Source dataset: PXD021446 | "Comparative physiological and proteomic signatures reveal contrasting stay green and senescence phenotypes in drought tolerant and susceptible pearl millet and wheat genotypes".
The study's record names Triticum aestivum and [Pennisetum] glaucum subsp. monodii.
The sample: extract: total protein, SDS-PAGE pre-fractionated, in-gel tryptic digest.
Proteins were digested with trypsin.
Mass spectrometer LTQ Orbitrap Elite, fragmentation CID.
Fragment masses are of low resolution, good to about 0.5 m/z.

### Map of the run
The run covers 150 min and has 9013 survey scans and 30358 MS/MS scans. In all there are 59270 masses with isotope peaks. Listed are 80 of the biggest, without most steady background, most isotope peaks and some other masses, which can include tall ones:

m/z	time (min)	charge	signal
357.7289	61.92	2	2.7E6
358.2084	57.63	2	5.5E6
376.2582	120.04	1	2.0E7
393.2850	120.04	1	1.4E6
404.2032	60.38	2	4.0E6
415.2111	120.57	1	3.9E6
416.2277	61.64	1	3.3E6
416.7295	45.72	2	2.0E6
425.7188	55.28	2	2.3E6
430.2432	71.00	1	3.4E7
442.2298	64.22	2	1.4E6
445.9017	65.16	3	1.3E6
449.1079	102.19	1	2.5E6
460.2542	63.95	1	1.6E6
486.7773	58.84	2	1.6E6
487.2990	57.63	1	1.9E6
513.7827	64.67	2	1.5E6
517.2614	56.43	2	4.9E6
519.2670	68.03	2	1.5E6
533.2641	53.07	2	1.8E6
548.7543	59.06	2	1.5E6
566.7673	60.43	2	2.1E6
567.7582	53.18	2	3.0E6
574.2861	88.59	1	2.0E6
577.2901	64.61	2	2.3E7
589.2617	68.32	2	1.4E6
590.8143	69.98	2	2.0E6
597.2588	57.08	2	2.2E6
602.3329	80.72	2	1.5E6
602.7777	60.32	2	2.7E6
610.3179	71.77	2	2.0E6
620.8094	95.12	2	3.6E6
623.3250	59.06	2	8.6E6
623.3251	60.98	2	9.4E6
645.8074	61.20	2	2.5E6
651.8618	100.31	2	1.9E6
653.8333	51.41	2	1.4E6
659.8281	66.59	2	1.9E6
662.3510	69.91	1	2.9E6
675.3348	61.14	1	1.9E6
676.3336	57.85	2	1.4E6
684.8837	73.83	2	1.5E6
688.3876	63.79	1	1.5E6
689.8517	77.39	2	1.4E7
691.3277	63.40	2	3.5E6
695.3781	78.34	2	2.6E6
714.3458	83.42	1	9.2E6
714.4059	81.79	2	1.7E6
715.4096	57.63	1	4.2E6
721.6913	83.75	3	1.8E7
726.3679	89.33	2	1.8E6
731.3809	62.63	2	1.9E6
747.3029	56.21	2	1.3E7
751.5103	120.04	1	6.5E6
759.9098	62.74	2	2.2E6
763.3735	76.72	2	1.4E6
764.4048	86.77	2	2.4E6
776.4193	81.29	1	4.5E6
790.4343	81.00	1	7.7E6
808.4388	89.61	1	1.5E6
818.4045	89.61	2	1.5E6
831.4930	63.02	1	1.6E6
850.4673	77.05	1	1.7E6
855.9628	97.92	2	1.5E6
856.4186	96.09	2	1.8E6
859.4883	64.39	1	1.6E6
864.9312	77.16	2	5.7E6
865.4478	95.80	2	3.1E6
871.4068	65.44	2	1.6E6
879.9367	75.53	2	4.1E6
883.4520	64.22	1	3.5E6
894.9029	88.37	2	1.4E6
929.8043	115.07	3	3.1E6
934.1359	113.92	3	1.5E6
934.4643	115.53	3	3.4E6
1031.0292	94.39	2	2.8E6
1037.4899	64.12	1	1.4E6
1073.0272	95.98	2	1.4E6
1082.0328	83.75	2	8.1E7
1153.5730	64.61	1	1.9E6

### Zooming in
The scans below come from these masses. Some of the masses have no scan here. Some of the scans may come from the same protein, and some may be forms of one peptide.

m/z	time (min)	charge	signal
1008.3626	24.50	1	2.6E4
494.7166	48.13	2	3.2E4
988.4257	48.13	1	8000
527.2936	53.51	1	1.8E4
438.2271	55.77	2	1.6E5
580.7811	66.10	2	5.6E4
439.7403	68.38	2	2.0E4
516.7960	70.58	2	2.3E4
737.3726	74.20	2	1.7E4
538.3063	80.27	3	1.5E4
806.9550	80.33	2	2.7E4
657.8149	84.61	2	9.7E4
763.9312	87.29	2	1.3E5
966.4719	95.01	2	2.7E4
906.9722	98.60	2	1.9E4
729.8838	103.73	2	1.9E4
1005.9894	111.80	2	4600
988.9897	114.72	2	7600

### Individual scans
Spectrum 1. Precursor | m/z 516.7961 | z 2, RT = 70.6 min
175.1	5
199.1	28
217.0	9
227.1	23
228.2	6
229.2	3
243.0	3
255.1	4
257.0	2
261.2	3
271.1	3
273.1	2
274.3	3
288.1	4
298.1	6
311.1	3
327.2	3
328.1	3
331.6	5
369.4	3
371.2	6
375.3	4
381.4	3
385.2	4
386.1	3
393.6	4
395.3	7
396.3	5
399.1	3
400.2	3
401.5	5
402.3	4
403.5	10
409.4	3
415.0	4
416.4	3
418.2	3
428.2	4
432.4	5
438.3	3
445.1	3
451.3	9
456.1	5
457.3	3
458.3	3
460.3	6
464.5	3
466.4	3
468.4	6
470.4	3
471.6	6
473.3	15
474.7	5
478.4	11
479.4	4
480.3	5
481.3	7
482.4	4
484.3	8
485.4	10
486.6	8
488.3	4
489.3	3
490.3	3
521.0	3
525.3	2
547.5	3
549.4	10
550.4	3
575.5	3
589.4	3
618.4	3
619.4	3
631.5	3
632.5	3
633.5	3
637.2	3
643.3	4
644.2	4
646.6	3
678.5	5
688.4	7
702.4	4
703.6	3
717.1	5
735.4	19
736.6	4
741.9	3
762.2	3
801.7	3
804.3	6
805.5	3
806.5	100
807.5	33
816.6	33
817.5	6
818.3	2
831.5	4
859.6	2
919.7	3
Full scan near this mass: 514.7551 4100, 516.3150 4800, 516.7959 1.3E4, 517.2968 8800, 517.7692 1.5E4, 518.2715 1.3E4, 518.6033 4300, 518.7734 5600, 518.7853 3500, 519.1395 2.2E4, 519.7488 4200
ID: IIAGEAFGVR
How sure: 0.99
Alternatives: n/a
Protein: Pirin-like protein (LOC123123781, A0A3B6N0Z7, Triticum aestivum)
Ions assigned: [(175.1, "y1"), (199.1, "a2"), (227.1, "b2"), (274.3, "y2"), (327.2, "a4"), (451.3, "y9-H2O(2+)"), (478.4, "y4"), (479.4, "y4 iso1"), (484.3, "b5"), (549.4, "y5"), (550.4, "y5 iso1"), (678.5, "y6"), (702.4, "b7"), (735.4, "y7"), (736.6, "y7 iso1"), (806.5, "y8"), (807.5, "y8 iso1")]

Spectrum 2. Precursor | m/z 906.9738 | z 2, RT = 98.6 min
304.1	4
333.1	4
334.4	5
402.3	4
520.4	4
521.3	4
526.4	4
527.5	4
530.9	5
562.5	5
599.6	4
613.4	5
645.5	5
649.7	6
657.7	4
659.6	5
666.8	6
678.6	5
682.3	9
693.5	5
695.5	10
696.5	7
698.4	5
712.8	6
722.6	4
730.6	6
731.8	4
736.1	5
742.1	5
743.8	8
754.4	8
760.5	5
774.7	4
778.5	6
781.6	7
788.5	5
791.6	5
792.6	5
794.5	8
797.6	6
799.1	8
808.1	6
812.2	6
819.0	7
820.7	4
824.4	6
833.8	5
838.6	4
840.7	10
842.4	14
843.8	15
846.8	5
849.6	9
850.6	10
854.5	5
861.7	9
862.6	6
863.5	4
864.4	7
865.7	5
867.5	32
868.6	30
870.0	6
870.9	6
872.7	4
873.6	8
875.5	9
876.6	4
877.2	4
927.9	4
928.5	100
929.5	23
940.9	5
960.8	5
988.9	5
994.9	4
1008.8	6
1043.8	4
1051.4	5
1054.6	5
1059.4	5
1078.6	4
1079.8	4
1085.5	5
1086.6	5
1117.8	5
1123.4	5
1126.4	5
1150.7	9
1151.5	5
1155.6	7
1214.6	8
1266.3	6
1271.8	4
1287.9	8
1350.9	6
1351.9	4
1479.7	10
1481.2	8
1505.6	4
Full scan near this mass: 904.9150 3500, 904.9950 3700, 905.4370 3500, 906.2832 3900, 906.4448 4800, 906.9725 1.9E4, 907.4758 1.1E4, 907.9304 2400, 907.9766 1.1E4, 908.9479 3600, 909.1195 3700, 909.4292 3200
ID: VVLDVTSK[Carbamyl]PPATVEWE
How sure: 0.90
Alternatives: n/a
Protein: GMP synthase [glutamine-hydrolyzing] (LOC123143226, A0A3B6Q9T7, Triticum aestivum)
Ions assigned: [(334.4, "y2"), (526.4, "b5"), (867.5, "b8-H2O"), (928.5, "y8"), (929.5, "y8 iso1"), (1150.7, "b11"), (1151.5, "b11 iso1"), (1287.9, "y11"), (1479.7, "b14")]

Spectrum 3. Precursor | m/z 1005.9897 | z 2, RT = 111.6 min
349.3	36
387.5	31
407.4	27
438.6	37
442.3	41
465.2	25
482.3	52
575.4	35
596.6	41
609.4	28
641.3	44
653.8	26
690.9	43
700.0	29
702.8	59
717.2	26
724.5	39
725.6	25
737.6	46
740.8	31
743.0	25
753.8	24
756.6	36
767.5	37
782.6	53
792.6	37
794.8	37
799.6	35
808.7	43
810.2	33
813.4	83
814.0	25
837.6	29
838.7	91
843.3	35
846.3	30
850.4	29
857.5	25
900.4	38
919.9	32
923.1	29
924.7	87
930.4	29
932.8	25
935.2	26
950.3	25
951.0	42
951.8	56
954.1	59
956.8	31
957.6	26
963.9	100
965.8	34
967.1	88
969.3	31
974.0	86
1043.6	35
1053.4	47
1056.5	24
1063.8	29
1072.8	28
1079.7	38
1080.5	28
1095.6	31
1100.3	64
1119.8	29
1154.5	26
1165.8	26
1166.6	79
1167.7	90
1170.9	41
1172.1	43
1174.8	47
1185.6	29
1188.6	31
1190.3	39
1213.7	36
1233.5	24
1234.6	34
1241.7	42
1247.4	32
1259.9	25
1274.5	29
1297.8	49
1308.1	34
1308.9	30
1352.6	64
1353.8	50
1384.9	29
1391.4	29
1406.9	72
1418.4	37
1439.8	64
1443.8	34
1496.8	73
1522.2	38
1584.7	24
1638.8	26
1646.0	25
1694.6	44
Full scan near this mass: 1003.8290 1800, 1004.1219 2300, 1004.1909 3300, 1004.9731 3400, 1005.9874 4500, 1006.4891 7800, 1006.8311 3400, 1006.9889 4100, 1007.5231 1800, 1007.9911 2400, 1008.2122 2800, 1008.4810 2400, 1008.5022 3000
ID: LADSQGSWSELLDFIDSK
How sure: 0.90
Alternatives: n/a
Protein: Carboxypeptidase (LOC123122618, A0A3B5YWD0, Triticum aestivum)
Ions assigned: [(349.3, "y3"), (609.4, "y5"), (724.5, "y6"), (837.6, "y7"), (1079.7, "y9"), (1080.5, "y9 iso1"), (1166.6, "y10"), (1174.8, "b11"), (1352.6, "y11"), (1439.8, "y12"), (1496.8, "y13"), (1646.0, "b15-NH3")]

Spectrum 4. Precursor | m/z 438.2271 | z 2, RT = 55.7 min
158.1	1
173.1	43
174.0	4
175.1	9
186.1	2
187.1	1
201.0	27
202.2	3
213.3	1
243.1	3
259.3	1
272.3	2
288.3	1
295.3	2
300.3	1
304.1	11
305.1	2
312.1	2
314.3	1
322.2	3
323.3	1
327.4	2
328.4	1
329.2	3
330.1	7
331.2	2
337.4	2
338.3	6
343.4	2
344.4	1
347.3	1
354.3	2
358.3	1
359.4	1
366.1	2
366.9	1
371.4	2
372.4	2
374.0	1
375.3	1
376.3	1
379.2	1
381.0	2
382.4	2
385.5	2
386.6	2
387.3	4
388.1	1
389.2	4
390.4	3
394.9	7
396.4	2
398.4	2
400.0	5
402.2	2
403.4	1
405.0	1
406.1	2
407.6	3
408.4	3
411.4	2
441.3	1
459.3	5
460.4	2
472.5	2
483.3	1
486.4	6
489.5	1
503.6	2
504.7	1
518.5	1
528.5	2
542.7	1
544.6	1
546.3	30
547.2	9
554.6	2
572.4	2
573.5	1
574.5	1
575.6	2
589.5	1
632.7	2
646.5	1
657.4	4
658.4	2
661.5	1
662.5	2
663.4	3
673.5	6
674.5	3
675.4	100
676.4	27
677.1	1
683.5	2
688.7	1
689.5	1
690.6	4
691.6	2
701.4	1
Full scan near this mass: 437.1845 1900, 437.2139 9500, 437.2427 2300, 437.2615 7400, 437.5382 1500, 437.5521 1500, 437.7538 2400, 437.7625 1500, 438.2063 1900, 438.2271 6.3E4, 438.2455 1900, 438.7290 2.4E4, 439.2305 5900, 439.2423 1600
ID: SLEEIER
How sure: 0.50
Alternatives: SLEELER - 0.50
The sequence fits with Ile and with Leu.
Protein: Major facilitator superfamily (MFS) profile domain-containing protein (LOC123068385, A0A3B6FFH0, Triticum aestivum)
Ions assigned for the leading candidate: [(173.1, "a2"), (175.1, "y1"), (201.0, "b2"), (304.1, "y2"), (330.1, "b3"), (459.3, "b4"), (460.4, "b4 iso1"), (546.3, "y4"), (547.2, "y4 iso1"), (657.4, "y5-H2O"), (658.4, "y5-H2O iso1"), (675.4, "y5"), (676.4, "y5 iso1")]

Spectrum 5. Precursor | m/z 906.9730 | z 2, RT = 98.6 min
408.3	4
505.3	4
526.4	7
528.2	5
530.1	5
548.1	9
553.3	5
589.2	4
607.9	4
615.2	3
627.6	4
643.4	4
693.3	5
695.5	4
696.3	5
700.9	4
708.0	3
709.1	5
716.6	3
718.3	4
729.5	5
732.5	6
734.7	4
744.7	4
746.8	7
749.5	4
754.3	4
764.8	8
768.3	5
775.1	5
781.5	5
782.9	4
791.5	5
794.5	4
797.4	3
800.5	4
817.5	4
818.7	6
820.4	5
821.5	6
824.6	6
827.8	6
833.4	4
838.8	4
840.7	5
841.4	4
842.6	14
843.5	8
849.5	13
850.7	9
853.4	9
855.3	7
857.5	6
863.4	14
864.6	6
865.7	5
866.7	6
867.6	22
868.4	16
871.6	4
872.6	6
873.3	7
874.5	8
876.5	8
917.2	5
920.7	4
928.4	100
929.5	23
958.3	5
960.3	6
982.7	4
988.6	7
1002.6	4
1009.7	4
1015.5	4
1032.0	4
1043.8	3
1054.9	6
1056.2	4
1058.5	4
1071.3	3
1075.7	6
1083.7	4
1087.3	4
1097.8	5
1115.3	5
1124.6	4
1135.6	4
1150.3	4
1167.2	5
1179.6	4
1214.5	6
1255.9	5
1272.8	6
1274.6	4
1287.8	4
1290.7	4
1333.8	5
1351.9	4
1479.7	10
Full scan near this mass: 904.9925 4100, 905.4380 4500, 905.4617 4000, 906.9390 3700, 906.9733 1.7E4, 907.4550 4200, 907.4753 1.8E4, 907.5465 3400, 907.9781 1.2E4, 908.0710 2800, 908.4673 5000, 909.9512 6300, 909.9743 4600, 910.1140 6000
ID: VVLDVTSK[Carbamyl]PPATVEWE
How sure: 0.90
Alternatives: n/a
Protein: GMP synthase [glutamine-hydrolyzing] (LOC123143226, A0A3B6Q9T7, Triticum aestivum)
Ions assigned: [(696.3, "b7-H2O"), (867.6, "b8-H2O"), (928.4, "y8"), (929.5, "y8 iso1"), (1333.8, "b13-NH3"), (1479.7, "b14")]

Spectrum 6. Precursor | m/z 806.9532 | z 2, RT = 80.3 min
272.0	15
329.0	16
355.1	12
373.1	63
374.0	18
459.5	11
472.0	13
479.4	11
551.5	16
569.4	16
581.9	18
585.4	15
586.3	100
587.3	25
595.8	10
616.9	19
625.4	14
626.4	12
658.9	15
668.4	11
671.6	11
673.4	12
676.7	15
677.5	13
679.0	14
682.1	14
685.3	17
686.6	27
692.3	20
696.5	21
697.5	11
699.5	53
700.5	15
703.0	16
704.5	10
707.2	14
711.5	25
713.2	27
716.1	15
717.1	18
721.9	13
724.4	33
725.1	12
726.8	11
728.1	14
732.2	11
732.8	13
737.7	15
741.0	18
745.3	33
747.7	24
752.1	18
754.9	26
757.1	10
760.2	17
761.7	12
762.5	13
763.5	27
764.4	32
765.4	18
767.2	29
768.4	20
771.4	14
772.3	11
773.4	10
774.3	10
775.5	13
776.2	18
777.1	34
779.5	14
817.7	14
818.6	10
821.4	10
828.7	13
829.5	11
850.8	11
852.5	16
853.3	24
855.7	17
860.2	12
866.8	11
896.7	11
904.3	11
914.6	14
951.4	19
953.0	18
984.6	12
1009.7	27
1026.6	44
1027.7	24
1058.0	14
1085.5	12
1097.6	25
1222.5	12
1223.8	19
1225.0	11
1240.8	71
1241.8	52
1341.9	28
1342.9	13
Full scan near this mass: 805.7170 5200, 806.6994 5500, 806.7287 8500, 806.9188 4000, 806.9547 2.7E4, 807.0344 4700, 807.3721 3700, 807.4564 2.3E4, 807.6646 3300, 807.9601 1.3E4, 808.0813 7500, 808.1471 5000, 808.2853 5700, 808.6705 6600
ID: TVSLDAGK[Carbamyl]VINVTPR
How sure: 0.90
Alternatives: n/a
Protein: dihydropyrimidine dehydrogenase (NADP(+)) (CFC21_084393, A0A9R1L7G1, Triticum aestivum)
Ions assigned: [(272.0, "y2"), (373.1, "y3"), (374.0, "y3 iso1"), (569.4, "b6-H2O or y5-NH3"), (586.3, "y5"), (699.5, "y6"), (700.5, "y6 iso1"), (914.6, "b9"), (1026.6, "y9"), (1097.6, "y10"), (1223.8, "b12-NH3"), (1240.8, "b12"), (1241.8, "b12 iso1")]

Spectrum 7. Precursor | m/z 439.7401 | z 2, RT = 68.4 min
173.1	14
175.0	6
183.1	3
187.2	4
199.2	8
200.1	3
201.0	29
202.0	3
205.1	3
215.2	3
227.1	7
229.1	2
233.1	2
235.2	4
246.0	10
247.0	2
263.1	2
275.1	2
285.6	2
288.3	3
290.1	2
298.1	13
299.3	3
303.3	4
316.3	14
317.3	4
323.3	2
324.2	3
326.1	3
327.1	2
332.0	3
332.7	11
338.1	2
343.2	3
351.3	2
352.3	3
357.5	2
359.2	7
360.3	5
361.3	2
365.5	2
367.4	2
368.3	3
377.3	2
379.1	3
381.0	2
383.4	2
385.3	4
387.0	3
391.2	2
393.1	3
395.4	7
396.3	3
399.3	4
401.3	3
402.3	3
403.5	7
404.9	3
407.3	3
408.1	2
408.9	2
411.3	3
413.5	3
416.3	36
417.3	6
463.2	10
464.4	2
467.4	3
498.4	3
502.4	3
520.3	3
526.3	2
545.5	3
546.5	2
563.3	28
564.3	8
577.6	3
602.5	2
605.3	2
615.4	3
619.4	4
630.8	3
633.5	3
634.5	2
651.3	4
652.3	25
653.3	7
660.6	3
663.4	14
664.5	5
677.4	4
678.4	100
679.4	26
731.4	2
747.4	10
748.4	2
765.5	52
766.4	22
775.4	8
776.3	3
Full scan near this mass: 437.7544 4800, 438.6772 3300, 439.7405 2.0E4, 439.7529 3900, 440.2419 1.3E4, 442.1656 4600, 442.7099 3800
ID: ISDFGIAR
How sure: 0.25
Alternatives: LSDFGLAR - 0.25; LSDFGIAR - 0.25; ISDFGLAR - 0.25
The sequence fits with Ile and with Leu.
Protein: non-specific serine/threonine protein kinase (CAMPLR22A2D_LOCUS1666, A0A7H4LEM4, Triticum aestivum)
Ions assigned for the leading candidate: [(173.1, "a2"), (183.1, "b2-H2O"), (201.0, "b2"), (246.0, "y2"), (298.1, "b3-H2O"), (316.3, "b3"), (359.2, "y3"), (416.3, "y4"), (417.3, "y4 iso1"), (463.2, "b4"), (464.4, "b4 iso1"), (520.3, "b5"), (563.3, "y5"), (564.3, "y5 iso1"), (678.4, "y6"), (679.4, "y6 iso1"), (747.4, "y7-H2O"), (765.5, "y7"), (766.4, "y7 iso1")]

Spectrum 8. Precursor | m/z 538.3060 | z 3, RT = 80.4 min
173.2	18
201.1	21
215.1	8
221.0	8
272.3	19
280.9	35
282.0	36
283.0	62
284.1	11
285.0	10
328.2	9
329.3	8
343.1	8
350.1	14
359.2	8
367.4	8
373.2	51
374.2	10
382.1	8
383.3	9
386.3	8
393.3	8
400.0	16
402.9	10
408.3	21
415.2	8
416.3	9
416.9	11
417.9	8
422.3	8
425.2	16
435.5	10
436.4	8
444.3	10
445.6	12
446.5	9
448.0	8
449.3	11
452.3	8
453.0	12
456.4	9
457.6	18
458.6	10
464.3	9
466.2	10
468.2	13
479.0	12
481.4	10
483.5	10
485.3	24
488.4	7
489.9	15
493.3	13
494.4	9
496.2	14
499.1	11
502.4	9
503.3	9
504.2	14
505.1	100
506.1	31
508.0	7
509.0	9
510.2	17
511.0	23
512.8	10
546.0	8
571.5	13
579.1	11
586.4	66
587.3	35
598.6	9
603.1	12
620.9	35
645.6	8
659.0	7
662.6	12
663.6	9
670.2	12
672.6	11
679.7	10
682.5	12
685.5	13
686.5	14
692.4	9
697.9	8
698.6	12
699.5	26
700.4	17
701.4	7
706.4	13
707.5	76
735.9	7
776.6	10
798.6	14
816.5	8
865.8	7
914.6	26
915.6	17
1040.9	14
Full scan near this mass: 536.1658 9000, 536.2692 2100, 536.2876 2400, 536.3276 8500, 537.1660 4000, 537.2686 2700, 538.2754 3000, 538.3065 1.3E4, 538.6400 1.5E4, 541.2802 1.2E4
Same neutral mass as scan 6, at another charge and at about the same time. The peaks in common include scan 6's b9, y2, y3, y5 and y6.
ID: TVSLDAGK[Carbamyl]VINVTPR
How sure: 0.90
Alternatives: n/a
Protein: dihydropyrimidine dehydrogenase (NADP(+)) (CFC21_084393, A0A9R1L7G1, Triticum aestivum)
Ions assigned: [(173.2, "a2"), (201.1, "b2"), (272.3, "y2"), (343.1, "y9(3+)"), (373.2, "y3"), (374.2, "y3 iso1"), (408.3, "b8(2+)"), (485.3, "y8(2+)"), (571.5, "b11(2+)"), (586.4, "y5"), (620.9, "b12(2+)"), (699.5, "y6"), (798.6, "y7"), (914.6, "b9"), (915.6, "b9 iso1")]

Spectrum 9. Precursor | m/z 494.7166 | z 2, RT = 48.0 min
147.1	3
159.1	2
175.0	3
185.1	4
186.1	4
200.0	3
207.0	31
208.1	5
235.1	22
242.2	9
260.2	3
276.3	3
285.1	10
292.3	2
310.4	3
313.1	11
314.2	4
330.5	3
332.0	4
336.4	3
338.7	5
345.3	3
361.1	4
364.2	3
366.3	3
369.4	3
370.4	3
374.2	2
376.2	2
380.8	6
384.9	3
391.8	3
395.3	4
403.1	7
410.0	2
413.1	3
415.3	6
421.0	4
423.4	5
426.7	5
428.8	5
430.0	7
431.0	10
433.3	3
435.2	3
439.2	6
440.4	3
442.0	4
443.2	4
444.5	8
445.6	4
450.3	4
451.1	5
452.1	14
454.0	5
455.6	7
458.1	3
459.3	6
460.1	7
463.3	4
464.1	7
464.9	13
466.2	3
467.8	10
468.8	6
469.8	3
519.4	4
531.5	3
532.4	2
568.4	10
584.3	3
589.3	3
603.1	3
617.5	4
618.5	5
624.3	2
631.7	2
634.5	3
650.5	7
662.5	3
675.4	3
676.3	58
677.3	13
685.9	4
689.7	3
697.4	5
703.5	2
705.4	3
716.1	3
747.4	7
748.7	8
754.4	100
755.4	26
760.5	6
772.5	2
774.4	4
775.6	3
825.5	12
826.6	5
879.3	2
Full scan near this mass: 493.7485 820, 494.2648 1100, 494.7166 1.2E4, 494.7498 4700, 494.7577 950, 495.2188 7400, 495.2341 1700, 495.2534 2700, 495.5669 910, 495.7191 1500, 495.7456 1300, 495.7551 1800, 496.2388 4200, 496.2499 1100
ID: YAGEEYEK
How sure: 0.99
Alternatives: n/a
Protein: Superoxide dismutase (SOD3.2, A0A3B6B7I2, Triticum aestivum)
Ions assigned: [(207.0, "a2"), (235.1, "b2"), (276.3, "y2"), (285.1, "y4(2+)"), (292.3, "b3"), (439.2, "y3"), (568.4, "y4"), (697.4, "y5"), (754.4, "y6"), (755.4, "y6 iso1"), (825.5, "y7"), (826.6, "y7 iso1")]

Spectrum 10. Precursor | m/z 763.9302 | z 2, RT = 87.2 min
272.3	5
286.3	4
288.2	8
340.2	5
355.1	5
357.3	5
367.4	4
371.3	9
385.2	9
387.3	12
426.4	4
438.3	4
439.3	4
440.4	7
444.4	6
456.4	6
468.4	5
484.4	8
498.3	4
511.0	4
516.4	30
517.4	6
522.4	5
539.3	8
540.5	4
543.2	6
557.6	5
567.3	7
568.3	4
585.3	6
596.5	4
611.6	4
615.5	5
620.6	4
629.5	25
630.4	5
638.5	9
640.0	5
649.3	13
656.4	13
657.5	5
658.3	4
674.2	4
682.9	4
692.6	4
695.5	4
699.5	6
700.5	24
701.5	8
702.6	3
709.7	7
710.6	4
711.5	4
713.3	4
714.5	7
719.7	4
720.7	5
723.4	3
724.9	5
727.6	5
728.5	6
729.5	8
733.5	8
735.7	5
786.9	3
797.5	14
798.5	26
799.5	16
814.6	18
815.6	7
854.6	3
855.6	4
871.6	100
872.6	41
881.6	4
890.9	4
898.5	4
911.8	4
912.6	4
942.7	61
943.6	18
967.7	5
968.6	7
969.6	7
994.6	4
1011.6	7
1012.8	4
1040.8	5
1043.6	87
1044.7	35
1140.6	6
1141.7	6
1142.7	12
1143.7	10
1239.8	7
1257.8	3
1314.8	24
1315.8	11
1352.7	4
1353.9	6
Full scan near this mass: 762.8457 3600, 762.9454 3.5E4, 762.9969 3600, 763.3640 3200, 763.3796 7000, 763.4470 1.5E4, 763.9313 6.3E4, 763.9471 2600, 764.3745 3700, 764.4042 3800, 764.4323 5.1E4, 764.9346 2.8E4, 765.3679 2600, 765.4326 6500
ID: VIGDVTAGNALEVLR
How sure: 0.99
Alternatives: n/a
Protein: GMP synthase [glutamine-hydrolyzing] (LOC123143226, A0A3B6Q9T7, Triticum aestivum)
Ions assigned: [(357.3, "a4"), (385.2, "b4"), (387.3, "y3"), (456.4, "a5"), (484.4, "b5"), (516.4, "y4"), (517.4, "y4 iso1"), (567.3, "b6-H2O"), (568.3, "b6-H2O iso1"), (585.3, "b6"), (629.5, "y5"), (630.4, "y5 iso1"), (638.5, "b7-H2O"), (656.4, "b7"), (657.5, "b7 iso1"), (695.5, "b8-H2O"), (700.5, "y6"), (701.5, "y6 iso1"), (797.5, "y7-NH3"), (814.6, "y7"), (815.6, "y7 iso1"), (854.6, "y8-NH3"), (871.6, "y8"), (872.6, "y8 iso1"), (881.6, "b10-NH3"), (898.5, "b10"), (942.7, "y9"), (943.6, "y9 iso1"), (994.6, "b11-NH3"), (1011.6, "b11"), (1012.8, "b11 iso1"), (1043.6, "y10"), (1044.7, "y10 iso1"), (1140.6, "b12"), (1142.7, "y11"), (1143.7, "y11 iso1"), (1257.8, "y12"), (1314.8, "y13"), (1315.8, "y13 iso1"), (1352.7, "b14")]

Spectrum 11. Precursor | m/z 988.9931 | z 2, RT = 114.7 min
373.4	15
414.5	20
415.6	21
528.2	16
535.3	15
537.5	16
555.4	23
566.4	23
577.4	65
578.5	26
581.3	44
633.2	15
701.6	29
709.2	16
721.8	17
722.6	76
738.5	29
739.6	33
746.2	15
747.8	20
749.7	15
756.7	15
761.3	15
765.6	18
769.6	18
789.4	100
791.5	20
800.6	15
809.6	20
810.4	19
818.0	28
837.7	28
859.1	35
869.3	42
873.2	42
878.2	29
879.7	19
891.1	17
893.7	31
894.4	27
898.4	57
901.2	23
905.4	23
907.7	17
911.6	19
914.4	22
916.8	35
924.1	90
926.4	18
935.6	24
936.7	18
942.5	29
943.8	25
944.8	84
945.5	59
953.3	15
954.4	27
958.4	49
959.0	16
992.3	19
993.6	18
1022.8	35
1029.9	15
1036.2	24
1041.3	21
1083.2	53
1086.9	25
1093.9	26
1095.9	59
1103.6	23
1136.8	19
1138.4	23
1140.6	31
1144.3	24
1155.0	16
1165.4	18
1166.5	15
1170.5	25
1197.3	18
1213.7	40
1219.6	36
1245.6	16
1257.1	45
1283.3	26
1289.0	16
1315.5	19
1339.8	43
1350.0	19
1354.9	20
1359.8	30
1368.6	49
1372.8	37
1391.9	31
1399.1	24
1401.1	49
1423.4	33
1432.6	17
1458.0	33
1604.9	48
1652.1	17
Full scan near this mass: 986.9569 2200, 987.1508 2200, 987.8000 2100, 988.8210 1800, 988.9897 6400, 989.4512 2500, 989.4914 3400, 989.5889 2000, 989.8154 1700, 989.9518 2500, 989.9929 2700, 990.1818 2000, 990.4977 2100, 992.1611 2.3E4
ID: not identified

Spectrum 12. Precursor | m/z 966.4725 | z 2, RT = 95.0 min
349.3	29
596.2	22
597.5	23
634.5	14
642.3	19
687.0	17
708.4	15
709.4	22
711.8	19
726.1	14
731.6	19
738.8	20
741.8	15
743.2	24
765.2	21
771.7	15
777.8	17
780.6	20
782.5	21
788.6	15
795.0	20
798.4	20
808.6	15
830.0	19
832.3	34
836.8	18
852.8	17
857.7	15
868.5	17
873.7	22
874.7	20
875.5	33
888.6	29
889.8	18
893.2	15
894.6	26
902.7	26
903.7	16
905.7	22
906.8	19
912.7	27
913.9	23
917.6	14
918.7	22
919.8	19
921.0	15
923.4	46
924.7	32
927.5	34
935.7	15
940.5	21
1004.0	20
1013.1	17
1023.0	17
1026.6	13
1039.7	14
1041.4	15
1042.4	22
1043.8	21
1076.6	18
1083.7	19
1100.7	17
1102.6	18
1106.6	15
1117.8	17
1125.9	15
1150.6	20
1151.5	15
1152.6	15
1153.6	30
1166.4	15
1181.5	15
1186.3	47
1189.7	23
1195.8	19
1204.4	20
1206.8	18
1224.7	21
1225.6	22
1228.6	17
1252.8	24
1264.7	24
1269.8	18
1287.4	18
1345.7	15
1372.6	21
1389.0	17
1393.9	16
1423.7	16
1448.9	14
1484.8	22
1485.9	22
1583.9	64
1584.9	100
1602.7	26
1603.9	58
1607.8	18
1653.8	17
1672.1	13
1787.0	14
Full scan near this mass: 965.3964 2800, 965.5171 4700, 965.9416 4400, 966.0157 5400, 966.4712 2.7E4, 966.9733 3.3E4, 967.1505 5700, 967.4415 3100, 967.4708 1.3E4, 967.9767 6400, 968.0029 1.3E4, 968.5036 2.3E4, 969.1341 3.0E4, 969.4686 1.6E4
ID: [Carbamyl]-ELSPPSKADANAFLVSDQ
How sure: 0.30
Alternatives: n/a
Protein: Major facilitator superfamily (MFS) profile domain-containing protein (LOC123068385, A0A3B6FFH0, Triticum aestivum), if the peptide is right
Ions assigned: [(349.3, "y3"), (708.4, "y6"), (780.6, "y15(2+)"), (782.5, "b7"), (875.5, "y8-H2O"), (1039.7, "b10"), (1150.6, "y11"), (1151.5, "y11 iso1"), (1153.6, "b11"), (1224.7, "b12"), (1484.8, "b14"), (1485.9, "b14 iso1"), (1583.9, "b15")]

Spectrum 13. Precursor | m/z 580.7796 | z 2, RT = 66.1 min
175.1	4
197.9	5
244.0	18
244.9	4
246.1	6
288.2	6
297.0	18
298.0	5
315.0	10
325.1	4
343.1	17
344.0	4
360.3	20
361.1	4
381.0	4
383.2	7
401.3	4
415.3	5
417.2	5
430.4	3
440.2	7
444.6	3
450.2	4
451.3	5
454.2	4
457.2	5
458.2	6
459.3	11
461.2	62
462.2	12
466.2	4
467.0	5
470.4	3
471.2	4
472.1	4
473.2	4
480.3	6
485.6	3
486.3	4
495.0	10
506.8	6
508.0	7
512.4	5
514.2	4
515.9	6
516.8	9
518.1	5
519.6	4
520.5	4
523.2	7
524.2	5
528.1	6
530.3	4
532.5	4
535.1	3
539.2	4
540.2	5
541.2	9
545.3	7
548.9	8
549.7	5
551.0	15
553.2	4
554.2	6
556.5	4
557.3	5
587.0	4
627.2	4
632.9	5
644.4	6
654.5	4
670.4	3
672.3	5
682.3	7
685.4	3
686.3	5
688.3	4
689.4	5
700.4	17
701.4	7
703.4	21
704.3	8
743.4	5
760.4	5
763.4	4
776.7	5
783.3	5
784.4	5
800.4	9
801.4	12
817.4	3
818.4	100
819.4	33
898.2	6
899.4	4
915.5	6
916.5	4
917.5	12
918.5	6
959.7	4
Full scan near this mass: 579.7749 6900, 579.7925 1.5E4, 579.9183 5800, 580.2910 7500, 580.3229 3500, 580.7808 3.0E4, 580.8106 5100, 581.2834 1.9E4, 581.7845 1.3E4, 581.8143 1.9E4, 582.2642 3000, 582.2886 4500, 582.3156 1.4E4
ID: GDAVDELTNAR
How sure: 0.99
Alternatives: n/a
Protein: acetyl-CoA C-acyltransferase (LOC123119649, A0A3B5YWG5, Triticum aestivum)
Ions assigned: [(175.1, "y1"), (244.0, "b3"), (246.1, "y2"), (325.1, "b4-H2O"), (343.1, "b4"), (360.3, "y3"), (361.1, "y3 iso1"), (440.2, "b5-H2O"), (458.2, "b5"), (459.3, "y8(2+)"), (461.2, "y4"), (462.2, "y4 iso1"), (495.0, "y9(2+)"), (557.3, "y5-NH3"), (682.3, "b7-H2O"), (686.3, "y6-NH3"), (700.4, "b7"), (701.4, "b7 iso1"), (703.4, "y6"), (704.3, "y6 iso1"), (783.3, "b8-H2O"), (800.4, "y7-H2O"), (801.4, "b8"), (818.4, "y7"), (819.4, "y7 iso1"), (915.5, "b9"), (916.5, "b9 iso1"), (917.5, "y8"), (918.5, "y8 iso1")]

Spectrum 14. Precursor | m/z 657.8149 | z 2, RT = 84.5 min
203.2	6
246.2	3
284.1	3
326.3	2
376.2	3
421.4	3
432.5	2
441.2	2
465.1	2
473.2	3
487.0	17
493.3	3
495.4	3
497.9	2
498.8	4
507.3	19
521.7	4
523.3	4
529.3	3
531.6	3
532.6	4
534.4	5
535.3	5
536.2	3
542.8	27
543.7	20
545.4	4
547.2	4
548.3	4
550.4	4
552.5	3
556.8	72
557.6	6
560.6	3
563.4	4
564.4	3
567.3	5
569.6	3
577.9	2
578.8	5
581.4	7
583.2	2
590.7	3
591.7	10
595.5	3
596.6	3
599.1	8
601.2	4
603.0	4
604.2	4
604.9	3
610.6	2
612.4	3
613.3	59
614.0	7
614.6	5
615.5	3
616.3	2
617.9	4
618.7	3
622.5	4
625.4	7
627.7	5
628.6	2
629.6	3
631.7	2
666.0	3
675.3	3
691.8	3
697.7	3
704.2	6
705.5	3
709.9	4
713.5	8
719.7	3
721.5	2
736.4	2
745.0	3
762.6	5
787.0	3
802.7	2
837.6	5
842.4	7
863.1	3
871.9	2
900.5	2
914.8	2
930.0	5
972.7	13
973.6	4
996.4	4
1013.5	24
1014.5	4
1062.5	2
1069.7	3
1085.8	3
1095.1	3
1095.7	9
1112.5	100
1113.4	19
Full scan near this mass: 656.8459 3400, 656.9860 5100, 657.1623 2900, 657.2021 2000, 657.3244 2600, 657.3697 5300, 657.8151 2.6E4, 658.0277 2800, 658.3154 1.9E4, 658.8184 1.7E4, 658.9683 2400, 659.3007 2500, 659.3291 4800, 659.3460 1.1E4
ID: YAGEEYEK[Carbamyl]VLA
How sure: 0.90
Alternatives: n/a
Protein: Superoxide dismutase (SOD3.2, A0A3B6B7I2, Triticum aestivum)
Ions assigned: [(203.2, "y2"), (507.3, "b8(2+)"), (556.8, "b9(2+)"), (613.3, "b10(2+)"), (713.5, "b6"), (842.4, "b7"), (996.4, "b8-NH3"), (1013.5, "b8"), (1014.5, "b8 iso1"), (1112.5, "b9"), (1113.4, "b9 iso1")]

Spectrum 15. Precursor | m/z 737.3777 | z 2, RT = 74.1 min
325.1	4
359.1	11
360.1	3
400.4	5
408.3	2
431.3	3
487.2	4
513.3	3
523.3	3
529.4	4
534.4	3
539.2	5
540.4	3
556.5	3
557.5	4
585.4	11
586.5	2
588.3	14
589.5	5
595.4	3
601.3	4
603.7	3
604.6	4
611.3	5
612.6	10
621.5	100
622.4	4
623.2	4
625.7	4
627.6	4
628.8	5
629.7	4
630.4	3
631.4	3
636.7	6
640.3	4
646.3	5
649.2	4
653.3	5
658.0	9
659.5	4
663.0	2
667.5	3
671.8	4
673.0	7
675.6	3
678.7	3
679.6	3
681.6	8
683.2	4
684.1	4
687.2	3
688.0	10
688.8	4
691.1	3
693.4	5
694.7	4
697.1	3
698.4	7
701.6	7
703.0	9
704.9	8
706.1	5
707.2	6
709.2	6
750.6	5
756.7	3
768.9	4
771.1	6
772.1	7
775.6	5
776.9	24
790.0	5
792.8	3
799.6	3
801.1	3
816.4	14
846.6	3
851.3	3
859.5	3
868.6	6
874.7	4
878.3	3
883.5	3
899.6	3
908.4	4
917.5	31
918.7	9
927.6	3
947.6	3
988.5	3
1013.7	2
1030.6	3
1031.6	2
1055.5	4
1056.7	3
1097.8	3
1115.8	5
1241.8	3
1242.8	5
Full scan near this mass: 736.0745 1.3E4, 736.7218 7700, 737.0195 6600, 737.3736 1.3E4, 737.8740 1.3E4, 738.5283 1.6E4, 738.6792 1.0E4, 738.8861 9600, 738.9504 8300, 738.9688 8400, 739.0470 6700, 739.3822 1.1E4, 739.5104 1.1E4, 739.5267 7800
ID: MTPNITDITQPSR
How sure: 0.90
Alternatives: n/a
Protein: dihydropyrimidine dehydrogenase (NADP(+)) (CFC21_084393, A0A9R1L7G1, Triticum aestivum)
Ions assigned: [(359.1, "y3"), (360.1, "y3 iso1"), (487.2, "y4"), (529.4, "a5"), (539.2, "b5-H2O"), (588.3, "y5"), (612.6, "y11-H2O(2+)"), (621.5, "y11(2+)"), (640.3, "b6-H2O"), (658.0, "b6"), (816.4, "y7"), (917.5, "y8"), (918.7, "y8 iso1"), (1030.6, "y9"), (1031.6, "y9 iso1")]

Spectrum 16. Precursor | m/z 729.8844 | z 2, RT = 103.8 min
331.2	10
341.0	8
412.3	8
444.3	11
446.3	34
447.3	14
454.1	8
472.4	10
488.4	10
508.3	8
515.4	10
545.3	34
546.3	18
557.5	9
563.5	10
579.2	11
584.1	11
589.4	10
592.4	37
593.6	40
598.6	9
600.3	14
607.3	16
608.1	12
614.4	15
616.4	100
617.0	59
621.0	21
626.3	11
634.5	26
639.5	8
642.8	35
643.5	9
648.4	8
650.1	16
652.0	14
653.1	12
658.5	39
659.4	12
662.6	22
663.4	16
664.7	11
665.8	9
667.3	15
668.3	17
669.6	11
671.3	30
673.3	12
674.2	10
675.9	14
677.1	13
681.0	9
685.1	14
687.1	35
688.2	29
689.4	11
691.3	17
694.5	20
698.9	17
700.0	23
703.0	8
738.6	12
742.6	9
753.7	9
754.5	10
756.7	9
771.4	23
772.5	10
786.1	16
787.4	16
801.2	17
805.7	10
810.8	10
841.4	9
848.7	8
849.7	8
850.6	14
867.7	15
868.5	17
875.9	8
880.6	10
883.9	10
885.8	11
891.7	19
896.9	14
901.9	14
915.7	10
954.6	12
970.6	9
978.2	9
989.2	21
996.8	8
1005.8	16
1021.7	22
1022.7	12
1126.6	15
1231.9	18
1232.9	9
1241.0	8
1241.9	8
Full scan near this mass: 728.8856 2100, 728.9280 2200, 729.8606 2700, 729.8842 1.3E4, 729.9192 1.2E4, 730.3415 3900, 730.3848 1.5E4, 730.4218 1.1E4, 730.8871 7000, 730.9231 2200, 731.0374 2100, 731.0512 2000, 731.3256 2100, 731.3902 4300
ID: GVPSLNWLSK[Carbamyl]DTV
How sure: 0.90
Alternatives: n/a
Protein: acetyl-CoA C-acyltransferase (LOC123119649, A0A3B5YWG5, Triticum aestivum)
Ions assigned: [(341.0, "b4"), (446.3, "y7(2+)"), (454.1, "b5"), (592.4, "y5"), (671.3, "b12(2+)"), (754.5, "b7"), (954.6, "b9")]

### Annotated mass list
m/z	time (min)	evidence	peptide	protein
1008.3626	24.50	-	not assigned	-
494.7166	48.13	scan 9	YAGEEYEK	SOD3.2
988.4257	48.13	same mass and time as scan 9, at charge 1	YAGEEYEK	SOD3.2
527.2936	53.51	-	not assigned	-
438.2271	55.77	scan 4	SLEEIER (I or L uncertain)	Major facilitator superfamily (MFS) profile domain-containing protein (A0A3B6FFH0)
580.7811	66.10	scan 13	GDAVDELTNAR	acetyl-CoA C-acyltransferase (A0A3B5YWG5)
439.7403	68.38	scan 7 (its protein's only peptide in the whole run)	ISDFGIAR (I or L uncertain)	non-specific serine/threonine protein kinase (A0A7H4LEM4) (rests on one peptide)
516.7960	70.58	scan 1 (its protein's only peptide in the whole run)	IIAGEAFGVR	Pirin-like protein (A0A3B6N0Z7) (rests on one peptide)
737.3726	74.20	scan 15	MTPNITDITQPSR	dihydropyrimidine dehydrogenase (NADP(+)) (A0A9R1L7G1)
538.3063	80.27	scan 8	TVSLDAGK[Carbamyl]VINVTPR	dihydropyrimidine dehydrogenase (NADP(+)) (A0A9R1L7G1)
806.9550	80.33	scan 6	TVSLDAGK[Carbamyl]VINVTPR	dihydropyrimidine dehydrogenase (NADP(+)) (A0A9R1L7G1)
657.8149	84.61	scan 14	YAGEEYEK[Carbamyl]VLA	SOD3.2
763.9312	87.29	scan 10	VIGDVTAGNALEVLR	GMP synthase [glutamine-hydrolyzing] (A0A3B6Q9T7)
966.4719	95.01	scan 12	[Carbamyl]-ELSPPSKADANAFLVSDQ (only a guess)	Major facilitator superfamily (MFS) profile domain-containing protein (A0A3B6FFH0), if the peptide is right
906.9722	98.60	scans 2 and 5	VVLDVTSK[Carbamyl]PPATVEWE	GMP synthase [glutamine-hydrolyzing] (A0A3B6Q9T7)
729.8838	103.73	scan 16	GVPSLNWLSK[Carbamyl]DTV	acetyl-CoA C-acyltransferase (A0A3B5YWG5)
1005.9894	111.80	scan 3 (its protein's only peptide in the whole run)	LADSQGSWSELLDFIDSK	Carboxypeptidase (A0A3B5YWD0) (rests on one peptide)
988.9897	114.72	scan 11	not assigned	-

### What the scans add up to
- Scans 2, 5 and 10: 2 peptides of GMP synthase [glutamine-hydrolyzing] (LOC123143226, A0A3B6Q9T7, Triticum aestivum). These scans cover residues 428-442 and 536-551 of its 551 residues.
- Scans 6, 8 and 15: 2 peptides of dihydropyrimidine dehydrogenase (NADP(+)) (CFC21_084393, A0A9R1L7G1, Triticum aestivum). These scans cover residues 87-101 and 223-235 of its 420 residues.
- Scans 9 and 14: 2 peptides of Superoxide dismutase (SOD3.2, A0A3B6B7I2, Triticum aestivum). These scans cover residues 221-231 of its 231 residues.
- Scans 13 and 16: 2 peptides of acetyl-CoA C-acyltransferase (LOC123119649, A0A3B5YWG5, Triticum aestivum). These scans cover residues 438-461 of its 461 residues.